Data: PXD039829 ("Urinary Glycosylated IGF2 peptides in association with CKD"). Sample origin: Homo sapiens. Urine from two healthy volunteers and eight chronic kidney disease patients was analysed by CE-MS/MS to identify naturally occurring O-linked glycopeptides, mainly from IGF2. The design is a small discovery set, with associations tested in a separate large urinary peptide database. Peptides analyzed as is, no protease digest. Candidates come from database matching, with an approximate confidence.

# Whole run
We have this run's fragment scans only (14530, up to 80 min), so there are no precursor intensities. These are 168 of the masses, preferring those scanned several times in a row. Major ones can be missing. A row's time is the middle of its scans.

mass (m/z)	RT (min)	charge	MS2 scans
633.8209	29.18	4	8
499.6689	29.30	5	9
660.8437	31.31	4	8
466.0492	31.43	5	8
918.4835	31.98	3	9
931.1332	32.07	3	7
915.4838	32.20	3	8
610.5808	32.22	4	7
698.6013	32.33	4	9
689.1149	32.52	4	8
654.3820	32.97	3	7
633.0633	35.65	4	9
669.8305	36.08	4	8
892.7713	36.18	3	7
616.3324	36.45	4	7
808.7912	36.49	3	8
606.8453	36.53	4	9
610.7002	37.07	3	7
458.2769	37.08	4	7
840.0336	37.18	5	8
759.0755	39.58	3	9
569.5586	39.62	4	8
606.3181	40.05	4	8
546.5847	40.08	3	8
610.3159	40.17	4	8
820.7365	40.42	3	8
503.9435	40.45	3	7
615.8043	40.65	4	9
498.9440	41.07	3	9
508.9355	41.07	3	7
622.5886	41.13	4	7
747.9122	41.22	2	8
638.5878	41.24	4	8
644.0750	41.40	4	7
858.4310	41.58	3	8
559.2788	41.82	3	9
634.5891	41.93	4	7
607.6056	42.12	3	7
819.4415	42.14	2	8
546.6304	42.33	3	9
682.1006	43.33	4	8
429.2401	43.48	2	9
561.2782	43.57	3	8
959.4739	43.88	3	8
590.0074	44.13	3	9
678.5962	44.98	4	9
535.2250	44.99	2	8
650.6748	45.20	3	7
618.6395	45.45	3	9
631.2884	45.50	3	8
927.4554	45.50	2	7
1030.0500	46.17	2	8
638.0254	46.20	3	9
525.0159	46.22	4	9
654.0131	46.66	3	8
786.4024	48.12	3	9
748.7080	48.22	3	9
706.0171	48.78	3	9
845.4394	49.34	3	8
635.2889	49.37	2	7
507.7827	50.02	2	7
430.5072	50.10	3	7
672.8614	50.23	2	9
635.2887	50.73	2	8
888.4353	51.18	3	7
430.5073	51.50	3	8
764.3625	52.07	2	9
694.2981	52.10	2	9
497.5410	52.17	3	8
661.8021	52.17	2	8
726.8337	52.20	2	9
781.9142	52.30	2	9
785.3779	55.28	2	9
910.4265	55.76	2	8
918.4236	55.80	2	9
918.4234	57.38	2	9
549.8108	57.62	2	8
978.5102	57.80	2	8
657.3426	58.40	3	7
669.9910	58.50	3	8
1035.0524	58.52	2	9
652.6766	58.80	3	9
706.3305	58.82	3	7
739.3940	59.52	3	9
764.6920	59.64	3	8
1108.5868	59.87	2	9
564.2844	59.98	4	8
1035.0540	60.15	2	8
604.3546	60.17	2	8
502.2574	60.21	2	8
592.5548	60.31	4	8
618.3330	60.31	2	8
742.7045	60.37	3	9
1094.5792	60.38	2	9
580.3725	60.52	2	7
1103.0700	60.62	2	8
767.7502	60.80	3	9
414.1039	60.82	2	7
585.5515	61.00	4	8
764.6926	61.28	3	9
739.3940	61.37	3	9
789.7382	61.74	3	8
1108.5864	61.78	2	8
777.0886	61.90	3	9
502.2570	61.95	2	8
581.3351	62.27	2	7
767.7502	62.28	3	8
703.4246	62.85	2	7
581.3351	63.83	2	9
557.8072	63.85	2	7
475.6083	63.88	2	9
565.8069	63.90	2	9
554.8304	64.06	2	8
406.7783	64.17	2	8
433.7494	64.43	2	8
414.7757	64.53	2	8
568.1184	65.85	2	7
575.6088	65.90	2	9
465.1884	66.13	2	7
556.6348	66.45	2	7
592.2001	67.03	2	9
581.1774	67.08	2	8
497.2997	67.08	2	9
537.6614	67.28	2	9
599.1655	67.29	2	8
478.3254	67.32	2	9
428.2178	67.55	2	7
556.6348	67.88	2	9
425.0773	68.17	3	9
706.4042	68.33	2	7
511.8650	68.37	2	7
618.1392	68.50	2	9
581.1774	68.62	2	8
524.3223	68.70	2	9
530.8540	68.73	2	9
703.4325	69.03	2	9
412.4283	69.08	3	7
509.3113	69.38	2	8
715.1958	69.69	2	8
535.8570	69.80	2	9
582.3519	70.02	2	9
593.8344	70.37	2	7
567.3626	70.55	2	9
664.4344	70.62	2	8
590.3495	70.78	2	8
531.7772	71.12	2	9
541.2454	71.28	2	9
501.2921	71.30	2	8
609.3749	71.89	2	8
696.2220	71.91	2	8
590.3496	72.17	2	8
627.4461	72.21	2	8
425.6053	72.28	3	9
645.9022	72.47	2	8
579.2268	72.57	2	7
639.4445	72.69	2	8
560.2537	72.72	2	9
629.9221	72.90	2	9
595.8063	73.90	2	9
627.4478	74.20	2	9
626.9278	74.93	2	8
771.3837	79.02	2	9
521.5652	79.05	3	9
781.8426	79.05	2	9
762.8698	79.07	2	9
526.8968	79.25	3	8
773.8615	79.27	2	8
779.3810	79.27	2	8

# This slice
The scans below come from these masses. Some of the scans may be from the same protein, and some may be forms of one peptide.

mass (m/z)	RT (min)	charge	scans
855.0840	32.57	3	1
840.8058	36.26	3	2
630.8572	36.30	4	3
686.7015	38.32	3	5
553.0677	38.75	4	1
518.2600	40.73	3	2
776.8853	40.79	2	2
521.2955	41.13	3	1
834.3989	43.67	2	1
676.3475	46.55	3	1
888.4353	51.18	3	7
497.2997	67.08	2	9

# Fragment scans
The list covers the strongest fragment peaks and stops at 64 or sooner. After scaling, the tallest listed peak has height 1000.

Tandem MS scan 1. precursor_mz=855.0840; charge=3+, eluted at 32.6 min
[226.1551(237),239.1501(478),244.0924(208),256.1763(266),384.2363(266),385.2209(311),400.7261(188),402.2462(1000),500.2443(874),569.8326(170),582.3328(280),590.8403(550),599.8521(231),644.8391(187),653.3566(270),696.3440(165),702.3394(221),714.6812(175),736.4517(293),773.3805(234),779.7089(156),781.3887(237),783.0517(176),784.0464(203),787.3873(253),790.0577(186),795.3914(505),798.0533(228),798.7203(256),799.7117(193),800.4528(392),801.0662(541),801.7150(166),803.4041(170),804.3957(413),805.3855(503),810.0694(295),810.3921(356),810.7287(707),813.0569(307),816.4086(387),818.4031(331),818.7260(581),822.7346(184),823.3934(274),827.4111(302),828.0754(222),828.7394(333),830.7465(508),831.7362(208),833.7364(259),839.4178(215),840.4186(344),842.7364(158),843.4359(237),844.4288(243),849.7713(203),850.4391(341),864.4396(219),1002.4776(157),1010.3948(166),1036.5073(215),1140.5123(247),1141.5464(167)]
Putative peptide: no reliable match

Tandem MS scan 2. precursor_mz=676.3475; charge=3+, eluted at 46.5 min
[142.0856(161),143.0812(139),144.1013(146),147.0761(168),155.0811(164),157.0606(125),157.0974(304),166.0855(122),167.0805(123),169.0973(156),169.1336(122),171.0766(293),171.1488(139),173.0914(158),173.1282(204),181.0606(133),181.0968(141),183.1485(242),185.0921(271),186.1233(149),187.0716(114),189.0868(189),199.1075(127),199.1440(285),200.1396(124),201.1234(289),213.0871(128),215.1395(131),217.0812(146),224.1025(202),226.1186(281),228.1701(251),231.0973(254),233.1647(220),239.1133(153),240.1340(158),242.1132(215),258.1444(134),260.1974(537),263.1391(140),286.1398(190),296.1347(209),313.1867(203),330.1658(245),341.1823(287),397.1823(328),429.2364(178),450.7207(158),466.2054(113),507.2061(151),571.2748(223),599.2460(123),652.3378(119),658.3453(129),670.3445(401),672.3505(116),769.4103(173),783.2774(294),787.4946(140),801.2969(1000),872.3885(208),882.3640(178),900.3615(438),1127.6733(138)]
Putative peptide: ASHTSDSDVPSGVTEVVVKL [0.90]
From: Clusterin (CLU, P10909)
Fragment matches: int PSG-H2O at 224.10 | int GVT-H2O at 240.13 | int PSG at 242.11 | int GVT at 258.14 | y2 at 260.20 | b3 at 296.13 | int VTE at 330.17 | int VPSG at 341.18 | b4 at 397.18 | int VTEV at 429.24 | b5-H2O at 466.21 | int PSGVTE at 571.27 | b6 at 599.25 | parent-H2O³⁺ at 670.34 | b8-H2O at 783.28 | y7 at 787.49 | b8 at 801.30 | b9-H2O at 882.36 | b9 at 900.36 | y11 at 1127.67

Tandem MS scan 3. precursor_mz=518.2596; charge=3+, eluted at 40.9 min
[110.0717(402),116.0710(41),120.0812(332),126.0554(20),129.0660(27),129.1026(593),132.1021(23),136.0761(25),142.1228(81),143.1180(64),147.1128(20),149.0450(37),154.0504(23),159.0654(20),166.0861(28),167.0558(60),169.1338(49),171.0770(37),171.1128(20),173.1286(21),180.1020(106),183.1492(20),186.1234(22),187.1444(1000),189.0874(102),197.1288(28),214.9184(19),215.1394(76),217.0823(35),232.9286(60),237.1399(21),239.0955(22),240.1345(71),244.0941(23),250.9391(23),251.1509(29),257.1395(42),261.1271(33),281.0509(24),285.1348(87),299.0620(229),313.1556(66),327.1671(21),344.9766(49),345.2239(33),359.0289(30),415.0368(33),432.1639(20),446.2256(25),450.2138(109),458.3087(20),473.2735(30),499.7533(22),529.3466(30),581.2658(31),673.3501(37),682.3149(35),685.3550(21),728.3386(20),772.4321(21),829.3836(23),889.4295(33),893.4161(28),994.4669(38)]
Putative peptide: TISEKTSDQIHFF [0.99]
From: Antithrombin-III (SERPINC1, P01008)
Fragment matches: immonium H at 110.07 | immonium F at 120.08 | y1 at 166.09 | int TS-H2O at 171.08 | a2 at 187.14 | int TS at 189.09 | b2-H2O at 197.13 | b2 at 215.14 | int SE at 217.08 | int DQ at 244.09 | int IH at 251.15 | int HF-CO at 257.14 | int HF at 285.13 | y2 at 313.16 | int SEKT at 446.23 | y3 at 450.21 | y7 at 893.42 | y8 at 994.47

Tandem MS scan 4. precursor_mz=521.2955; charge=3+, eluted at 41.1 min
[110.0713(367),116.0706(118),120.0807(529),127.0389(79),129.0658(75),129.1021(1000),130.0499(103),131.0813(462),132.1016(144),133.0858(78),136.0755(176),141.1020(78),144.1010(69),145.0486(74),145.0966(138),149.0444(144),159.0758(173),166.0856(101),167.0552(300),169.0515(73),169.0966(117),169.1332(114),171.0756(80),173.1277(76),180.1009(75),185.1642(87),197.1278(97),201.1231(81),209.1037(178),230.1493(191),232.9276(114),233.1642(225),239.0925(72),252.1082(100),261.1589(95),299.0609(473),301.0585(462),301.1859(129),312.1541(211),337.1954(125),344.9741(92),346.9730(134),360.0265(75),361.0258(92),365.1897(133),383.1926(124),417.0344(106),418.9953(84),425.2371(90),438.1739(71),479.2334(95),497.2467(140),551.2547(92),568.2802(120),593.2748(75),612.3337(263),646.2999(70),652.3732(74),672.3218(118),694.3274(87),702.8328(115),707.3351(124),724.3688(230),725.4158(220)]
Putative peptide: TKAPVDLLGVAHNNL [0.99]
From: Complement C4-A (C4A, P0C0L4)
Fragment matches: immonium H at 110.07 | y1 at 132.10 | b2 at 230.15 | b3 at 301.19 | y4-H2O at 479.23 | y4 at 497.25 | y5-NH3 at 551.25 | y5 at 568.28 | b6 at 612.33 | y7 at 724.37 | b7 at 725.42

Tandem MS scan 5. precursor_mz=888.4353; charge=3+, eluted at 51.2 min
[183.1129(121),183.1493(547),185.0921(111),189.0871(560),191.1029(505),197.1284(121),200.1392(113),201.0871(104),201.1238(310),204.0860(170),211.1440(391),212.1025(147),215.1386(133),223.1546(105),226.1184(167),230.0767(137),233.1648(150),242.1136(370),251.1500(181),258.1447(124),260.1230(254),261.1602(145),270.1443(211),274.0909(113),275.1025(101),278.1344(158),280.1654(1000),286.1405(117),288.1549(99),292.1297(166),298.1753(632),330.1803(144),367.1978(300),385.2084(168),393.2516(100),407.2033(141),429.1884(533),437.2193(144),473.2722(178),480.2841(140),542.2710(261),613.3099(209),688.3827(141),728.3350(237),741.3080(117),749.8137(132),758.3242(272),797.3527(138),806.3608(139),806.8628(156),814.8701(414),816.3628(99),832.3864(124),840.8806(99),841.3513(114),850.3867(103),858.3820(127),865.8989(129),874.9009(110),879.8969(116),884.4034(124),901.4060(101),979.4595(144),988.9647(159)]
Putative peptide: YQHLADSKNDNDNIFLSPLSISTA [0.90]
From: Antithrombin-III (SERPINC1, P01008)
Fragment matches: y2 at 191.10 | y3-H2O at 260.12 | int SIS-H2O at 270.14 | b2-NH3 at 275.10 | y3 at 278.13 | int LSP-H2O at 280.17 | int SIS at 288.15 | b2 at 292.13 | int LSP at 298.18 | int SPLS at 385.21 | b3 at 429.19 | b4 at 542.27 | b5 at 613.31 | y7 at 688.38 | b6 at 728.34 | b13-NH3²⁺ at 749.81 | b13²⁺ at 758.32 | b7-H2O at 797.35 | b14-NH3²⁺ at 806.36 | b14-NH3²⁺+i at 806.86 | b14²⁺ at 814.87 | b15-NH3²⁺ at 879.90 | b17-H2O²⁺ at 979.46

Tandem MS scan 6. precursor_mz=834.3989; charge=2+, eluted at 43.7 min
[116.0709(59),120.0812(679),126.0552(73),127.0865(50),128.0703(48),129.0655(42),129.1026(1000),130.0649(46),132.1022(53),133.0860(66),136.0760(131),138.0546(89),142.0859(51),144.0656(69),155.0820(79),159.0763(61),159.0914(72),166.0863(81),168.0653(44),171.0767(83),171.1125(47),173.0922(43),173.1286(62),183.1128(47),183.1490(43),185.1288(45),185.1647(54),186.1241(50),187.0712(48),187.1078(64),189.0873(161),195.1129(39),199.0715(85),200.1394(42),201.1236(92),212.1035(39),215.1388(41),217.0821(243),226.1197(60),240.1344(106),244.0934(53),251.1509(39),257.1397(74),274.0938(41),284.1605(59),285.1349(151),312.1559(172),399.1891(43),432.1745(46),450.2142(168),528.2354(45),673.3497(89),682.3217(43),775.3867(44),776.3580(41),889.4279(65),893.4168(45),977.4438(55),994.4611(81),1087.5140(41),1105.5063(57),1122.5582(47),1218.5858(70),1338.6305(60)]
Compared with scan 3, the neutral mass is about 115.03 Da heavier. Shared peaks include scan 3's y1, y3, y7 and y8.
Putative peptide: DTISEKTSDQIHFF [0.99]
From: Antithrombin-III (SERPINC1, P01008)
Fragment matches: immonium F at 120.08 | y1 at 166.09 | a2 at 189.09 | b2-H2O at 199.07 | b2 at 217.08 | b3-H2O at 312.16 | b4-H2O at 399.19 | int TSDQ at 432.17 | y3 at 450.21 | b5-H2O at 528.24 | b7 at 775.39 | y7 at 893.42 | b9 at 977.44 | y8 at 994.46 | b10 at 1105.51 | y9 at 1122.56 | b11 at 1218.59 | y11 at 1338.63

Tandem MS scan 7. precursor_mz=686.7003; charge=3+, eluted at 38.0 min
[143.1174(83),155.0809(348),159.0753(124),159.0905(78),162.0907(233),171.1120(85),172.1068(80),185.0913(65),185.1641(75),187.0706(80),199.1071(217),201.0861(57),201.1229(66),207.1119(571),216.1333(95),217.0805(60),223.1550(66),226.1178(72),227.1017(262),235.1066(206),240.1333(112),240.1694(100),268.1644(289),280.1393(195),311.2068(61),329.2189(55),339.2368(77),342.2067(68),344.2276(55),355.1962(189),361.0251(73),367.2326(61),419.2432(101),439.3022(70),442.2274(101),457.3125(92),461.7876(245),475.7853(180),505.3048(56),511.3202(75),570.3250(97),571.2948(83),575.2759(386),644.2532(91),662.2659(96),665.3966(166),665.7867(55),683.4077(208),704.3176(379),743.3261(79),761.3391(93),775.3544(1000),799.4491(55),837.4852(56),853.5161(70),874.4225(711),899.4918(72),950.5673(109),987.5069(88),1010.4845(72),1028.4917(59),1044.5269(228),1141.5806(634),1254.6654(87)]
Putative peptide: FSPEKSKLPGIVAEGRDDL [0.99]
From: Antithrombin-III (SERPINC1, P01008)
Fragment matches: int GI-CO at 143.12 | int PG at 155.08 | int EG-CO at 159.08 | int GI at 171.11 | int SP at 185.09 | int EG at 187.07 | int PE-CO at 199.11 | int AE at 201.09 | a2 at 207.11 | int KS at 216.13 | int PE at 227.10 | b2 at 235.11 | int LPG at 268.16 | int SKL-H2O at 311.21 | int SKL at 329.22 | int KLP at 339.24 | int KSK at 344.23 | int PEK at 355.20 | int PGIV at 367.23 | int SPEK at 442.23 | int KSKL at 457.31 | int PEKSK at 570.33 | y11²⁺ at 571.29 | y5 at 575.28 | int PEKSKL at 683.41 | y6 at 704.32 | y7 at 775.35 | y15²⁺ at 799.45 | y8 at 874.42 | b8-H2O at 899.49 | y9 at 987.51 | y10 at 1044.53 | y11 at 1141.58 | y12 at 1254.67

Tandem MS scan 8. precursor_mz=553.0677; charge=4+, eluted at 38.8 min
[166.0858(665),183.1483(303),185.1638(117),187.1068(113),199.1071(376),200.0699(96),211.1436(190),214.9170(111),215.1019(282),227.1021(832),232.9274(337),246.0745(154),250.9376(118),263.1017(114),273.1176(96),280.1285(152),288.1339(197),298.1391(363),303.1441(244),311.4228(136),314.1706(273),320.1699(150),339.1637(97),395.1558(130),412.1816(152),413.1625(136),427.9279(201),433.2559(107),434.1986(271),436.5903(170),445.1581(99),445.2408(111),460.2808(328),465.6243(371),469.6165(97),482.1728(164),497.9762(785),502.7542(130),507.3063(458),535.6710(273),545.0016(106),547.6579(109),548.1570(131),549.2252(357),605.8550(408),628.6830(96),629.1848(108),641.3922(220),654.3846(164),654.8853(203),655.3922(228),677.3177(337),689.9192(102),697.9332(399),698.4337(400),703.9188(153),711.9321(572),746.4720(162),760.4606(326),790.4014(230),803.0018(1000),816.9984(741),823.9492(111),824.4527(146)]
Putative peptide: YRLPPLRKGEVLPLPEANF [0.99]
From: Histidine-rich glycoprotein (HRG, P04196)
Fragment matches: y1 at 166.09 | y2-NH3 at 263.10 | y2 at 280.13 | int PEA at 298.14 | b2-NH3 at 303.14 | b2 at 320.17 | int PEAN at 412.18 | b3 at 433.26 | b13³⁺ at 507.31 | b14³⁺ at 545.00 | b10²⁺ at 605.86 | b11²⁺ at 655.39 | b12²⁺ at 711.93 | b13²⁺ at 760.46 | b14²⁺ at 817.00

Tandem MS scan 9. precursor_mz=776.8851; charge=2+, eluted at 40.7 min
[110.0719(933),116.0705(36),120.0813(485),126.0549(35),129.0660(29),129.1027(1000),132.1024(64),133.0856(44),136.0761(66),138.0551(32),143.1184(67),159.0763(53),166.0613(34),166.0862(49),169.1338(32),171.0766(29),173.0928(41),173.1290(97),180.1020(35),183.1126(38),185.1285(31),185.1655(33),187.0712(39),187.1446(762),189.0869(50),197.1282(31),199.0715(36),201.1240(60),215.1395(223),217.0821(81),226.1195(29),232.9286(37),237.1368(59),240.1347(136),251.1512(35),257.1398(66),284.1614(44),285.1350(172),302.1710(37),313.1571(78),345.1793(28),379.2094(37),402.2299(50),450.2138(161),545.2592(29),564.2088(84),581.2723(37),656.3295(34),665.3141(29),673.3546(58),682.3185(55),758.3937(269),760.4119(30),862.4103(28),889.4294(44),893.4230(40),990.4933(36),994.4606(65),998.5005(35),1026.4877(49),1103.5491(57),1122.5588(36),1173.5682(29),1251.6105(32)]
The same neutral mass as scan 3, at another charge and at about the same time. Recurring here: scan 3's b2, y1, y2, y3, y7 and y8.
Putative peptide: TISEKTSDQIHFF [0.99]
From: Antithrombin-III (SERPINC1, P01008)
Fragment matches: immonium H at 110.07 | immonium F at 120.08 | y1 at 166.09 | int TS-H2O at 171.08 | int IS-CO at 173.13 | int IS-H2O at 183.11 | a2 at 187.14 | int TS at 189.09 | b2-H2O at 197.13 | int SE-H2O at 199.07 | int IS at 201.12 | b2 at 215.14 | int SE at 217.08 | int IH at 251.15 | int HF-CO at 257.14 | b3-H2O at 284.16 | int HF at 285.14 | b3 at 302.17 | y2 at 313.16 | int SEK at 345.18 | int QIH at 379.21 | y3 at 450.21 | b8 at 862.41 | y7 at 893.42 | b9 at 990.49 | y8 at 994.46 | b10 at 1103.55 | y9 at 1122.56 | y10 at 1251.61

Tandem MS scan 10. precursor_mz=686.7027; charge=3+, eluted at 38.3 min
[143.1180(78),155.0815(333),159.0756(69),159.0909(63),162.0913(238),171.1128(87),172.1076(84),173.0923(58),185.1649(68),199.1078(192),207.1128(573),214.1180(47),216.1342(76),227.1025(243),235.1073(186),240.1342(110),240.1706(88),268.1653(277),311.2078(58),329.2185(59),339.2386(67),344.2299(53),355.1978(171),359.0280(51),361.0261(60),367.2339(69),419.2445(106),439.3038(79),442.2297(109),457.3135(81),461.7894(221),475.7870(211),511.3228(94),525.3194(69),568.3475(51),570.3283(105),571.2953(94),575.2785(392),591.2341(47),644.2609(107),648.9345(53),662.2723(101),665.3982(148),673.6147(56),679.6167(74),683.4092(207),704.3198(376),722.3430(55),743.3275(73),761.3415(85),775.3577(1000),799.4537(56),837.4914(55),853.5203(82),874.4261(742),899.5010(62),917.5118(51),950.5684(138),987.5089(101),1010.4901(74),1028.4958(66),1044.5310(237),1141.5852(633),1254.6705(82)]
Same precursor as scan 7 and at about the same time. Shared peaks include that scan's y7, y8, y9, y10, y11, y11²⁺, y12 and y15²⁺.
Putative peptide: FSPEKSKLPGIVAEGRDDL [0.99]
From: Antithrombin-III (SERPINC1, P01008)
Fragment matches: int GI-CO at 143.12 | int PG at 155.08 | int GI at 171.11 | int PE-CO at 199.11 | a2 at 207.11 | int KS at 216.13 | int PE at 227.10 | b2 at 235.11 | int LPG at 268.17 | int SKL-H2O at 311.21 | int SKL at 329.22 | int KLP at 339.24 | int KSK at 344.23 | int PEK at 355.20 | int PGIV at 367.23 | int SPEK at 442.23 | int KSKL at 457.31 | int PEKSK at 570.33 | y11²⁺ at 571.30 | y5 at 575.28 | int PEKSKL at 683.41 | y6 at 704.32 | y7 at 775.36 | y15²⁺ at 799.45 | y8 at 874.43 | b8-H2O at 899.50 | b8 at 917.51 | y9 at 987.51 | y10 at 1044.53 | y11 at 1141.59 | y12 at 1254.67

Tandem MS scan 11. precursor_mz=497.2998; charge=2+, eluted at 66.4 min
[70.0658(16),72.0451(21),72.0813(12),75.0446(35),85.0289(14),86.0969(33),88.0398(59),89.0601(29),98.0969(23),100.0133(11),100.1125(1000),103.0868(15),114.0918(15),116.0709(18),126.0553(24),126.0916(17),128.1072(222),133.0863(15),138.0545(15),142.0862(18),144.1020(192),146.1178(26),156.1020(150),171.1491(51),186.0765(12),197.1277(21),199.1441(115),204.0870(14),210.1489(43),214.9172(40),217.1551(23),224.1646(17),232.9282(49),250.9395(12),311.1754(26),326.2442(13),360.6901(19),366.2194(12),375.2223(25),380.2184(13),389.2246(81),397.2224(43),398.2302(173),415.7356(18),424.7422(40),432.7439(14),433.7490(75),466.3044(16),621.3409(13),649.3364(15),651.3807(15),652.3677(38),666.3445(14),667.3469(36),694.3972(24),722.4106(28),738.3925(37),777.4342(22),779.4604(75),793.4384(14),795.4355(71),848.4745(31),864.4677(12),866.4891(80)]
Putative peptide: no reliable match

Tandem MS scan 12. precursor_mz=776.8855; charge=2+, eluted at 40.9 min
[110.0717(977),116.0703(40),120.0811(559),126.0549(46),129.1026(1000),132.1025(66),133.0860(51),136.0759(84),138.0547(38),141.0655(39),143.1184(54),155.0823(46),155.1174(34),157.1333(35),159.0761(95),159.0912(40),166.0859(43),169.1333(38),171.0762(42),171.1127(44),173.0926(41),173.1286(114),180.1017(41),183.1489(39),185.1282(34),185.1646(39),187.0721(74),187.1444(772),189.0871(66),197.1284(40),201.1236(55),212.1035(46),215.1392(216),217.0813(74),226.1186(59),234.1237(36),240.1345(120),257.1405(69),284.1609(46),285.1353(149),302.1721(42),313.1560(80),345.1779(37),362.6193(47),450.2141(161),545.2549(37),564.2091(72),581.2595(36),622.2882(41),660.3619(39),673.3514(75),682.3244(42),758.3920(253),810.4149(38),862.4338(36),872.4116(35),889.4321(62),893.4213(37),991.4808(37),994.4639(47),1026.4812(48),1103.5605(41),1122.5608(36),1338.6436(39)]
Same neutral mass as scan 3, at another charge and at about the same time. The peaks in common include that scan's b2, y1, y2, y3, y7 and y8.
Putative peptide: TISEKTSDQIHFF [0.99]
From: Antithrombin-III (SERPINC1, P01008)
Fragment matches: immonium H at 110.07 | immonium F at 120.08 | y1 at 166.09 | int TS-H2O at 171.08 | int IS-CO at 173.13 | a2 at 187.14 | int TS at 189.09 | b2-H2O at 197.13 | int IS at 201.12 | b2 at 215.14 | int SE at 217.08 | int HF-CO at 257.14 | b3-H2O at 284.16 | int HF at 285.14 | b3 at 302.17 | y2 at 313.16 | int SEK at 345.18 | y3 at 450.21 | b6 at 660.36 | y7 at 893.42 | y8 at 994.46 | b10 at 1103.56 | y9 at 1122.56 | y11 at 1338.64

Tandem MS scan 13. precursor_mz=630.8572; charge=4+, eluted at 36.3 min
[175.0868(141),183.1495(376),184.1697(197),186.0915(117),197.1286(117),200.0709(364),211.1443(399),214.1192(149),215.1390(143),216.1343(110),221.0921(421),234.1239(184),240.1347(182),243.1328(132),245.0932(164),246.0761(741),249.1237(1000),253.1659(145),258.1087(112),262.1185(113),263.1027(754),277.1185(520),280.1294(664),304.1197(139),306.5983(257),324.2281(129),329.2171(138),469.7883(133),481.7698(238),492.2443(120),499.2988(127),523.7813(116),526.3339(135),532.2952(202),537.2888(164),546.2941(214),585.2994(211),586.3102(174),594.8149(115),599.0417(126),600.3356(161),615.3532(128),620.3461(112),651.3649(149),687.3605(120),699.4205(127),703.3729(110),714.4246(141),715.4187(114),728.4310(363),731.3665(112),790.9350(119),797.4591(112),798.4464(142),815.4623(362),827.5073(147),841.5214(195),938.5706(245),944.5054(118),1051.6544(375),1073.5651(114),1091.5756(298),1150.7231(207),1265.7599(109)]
Putative peptide: FEKSKEQLTPLIKKAGTELVNF [0.90]
From: Apolipoprotein A-II (APOA2, P02652)
Fragment matches: a2 at 249.12 | y2-H2O at 262.12 | y2-NH3 at 263.10 | b2 at 277.12 | y2 at 280.13 | int PLI at 324.23 | b4 at 492.24 | b9-H2O²⁺ at 537.29 | b9²⁺ at 546.29 | b10-NH3²⁺ at 586.31 | b10²⁺ at 594.81 | b5 at 620.35 | b11²⁺ at 651.36 | y13²⁺ at 715.42 | b6-H2O at 731.37 | b9-H2O at 1073.57 | b9 at 1091.58

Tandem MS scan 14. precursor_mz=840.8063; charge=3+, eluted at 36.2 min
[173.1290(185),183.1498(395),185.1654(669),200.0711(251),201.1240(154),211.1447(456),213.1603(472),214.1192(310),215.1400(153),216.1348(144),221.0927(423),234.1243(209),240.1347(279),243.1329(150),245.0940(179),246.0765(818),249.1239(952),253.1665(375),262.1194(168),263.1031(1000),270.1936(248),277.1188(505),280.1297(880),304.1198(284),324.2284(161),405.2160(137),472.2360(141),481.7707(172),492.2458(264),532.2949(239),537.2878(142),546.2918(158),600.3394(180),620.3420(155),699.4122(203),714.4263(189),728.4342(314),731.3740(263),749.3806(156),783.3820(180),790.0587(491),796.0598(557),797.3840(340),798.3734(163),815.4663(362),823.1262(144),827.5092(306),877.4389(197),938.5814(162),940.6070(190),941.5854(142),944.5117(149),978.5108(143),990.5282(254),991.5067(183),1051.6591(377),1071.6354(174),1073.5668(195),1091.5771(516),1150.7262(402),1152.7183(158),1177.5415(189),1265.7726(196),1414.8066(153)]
Same neutral mass as scan 13, in a different charge state and at about the same time. The peaks in common include scan 13's b2, b4, b5, b9, b9²⁺ and y2.
Putative peptide: FEKSKEQLTPLIKKAGTELVNF [0.99]
From: Apolipoprotein A-II (APOA2, P02652)
Fragment matches: a2 at 249.12 | y2-H2O at 262.12 | y2-NH3 at 263.10 | b2 at 277.12 | y2 at 280.13 | int PLI at 324.23 | b3 at 405.22 | b4 at 492.25 | b9-H2O²⁺ at 537.29 | b9²⁺ at 546.29 | b5 at 620.34 | b6-H2O at 731.37 | b6 at 749.38 | b7 at 877.44 | b8 at 990.53 | b9-H2O at 1073.57 | b9 at 1091.58 | b12 at 1414.81

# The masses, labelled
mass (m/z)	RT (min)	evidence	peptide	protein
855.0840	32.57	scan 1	unknown	-
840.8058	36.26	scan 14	FEKSKEQLTPLIKKAGTELVNF	APOA2
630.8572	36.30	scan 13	FEKSKEQLTPLIKKAGTELVNF	APOA2
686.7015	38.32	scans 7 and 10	FSPEKSKLPGIVAEGRDDL	SERPINC1
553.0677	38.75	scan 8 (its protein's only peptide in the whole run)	YRLPPLRKGEVLPLPEANF	HRG (rests on one peptide)
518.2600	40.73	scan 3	TISEKTSDQIHFF	SERPINC1
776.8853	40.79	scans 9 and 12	TISEKTSDQIHFF	SERPINC1
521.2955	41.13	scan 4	TKAPVDLLGVAHNNL	C4A
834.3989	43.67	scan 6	DTISEKTSDQIHFF	SERPINC1
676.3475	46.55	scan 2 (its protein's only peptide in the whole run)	ASHTSDSDVPSGVTEVVVKL	CLU (rests on one peptide)
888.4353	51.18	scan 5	YQHLADSKNDNDNIFLSPLSISTA	SERPINC1
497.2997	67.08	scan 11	unknown	-

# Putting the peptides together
- Scans 3, 5, 6, 7, 9, 10 and 12: 4 peptides of Antithrombin-III (SERPINC1, P01008). These scans cover residues 95-118, 141-154 and 376-394 of its 464 residues.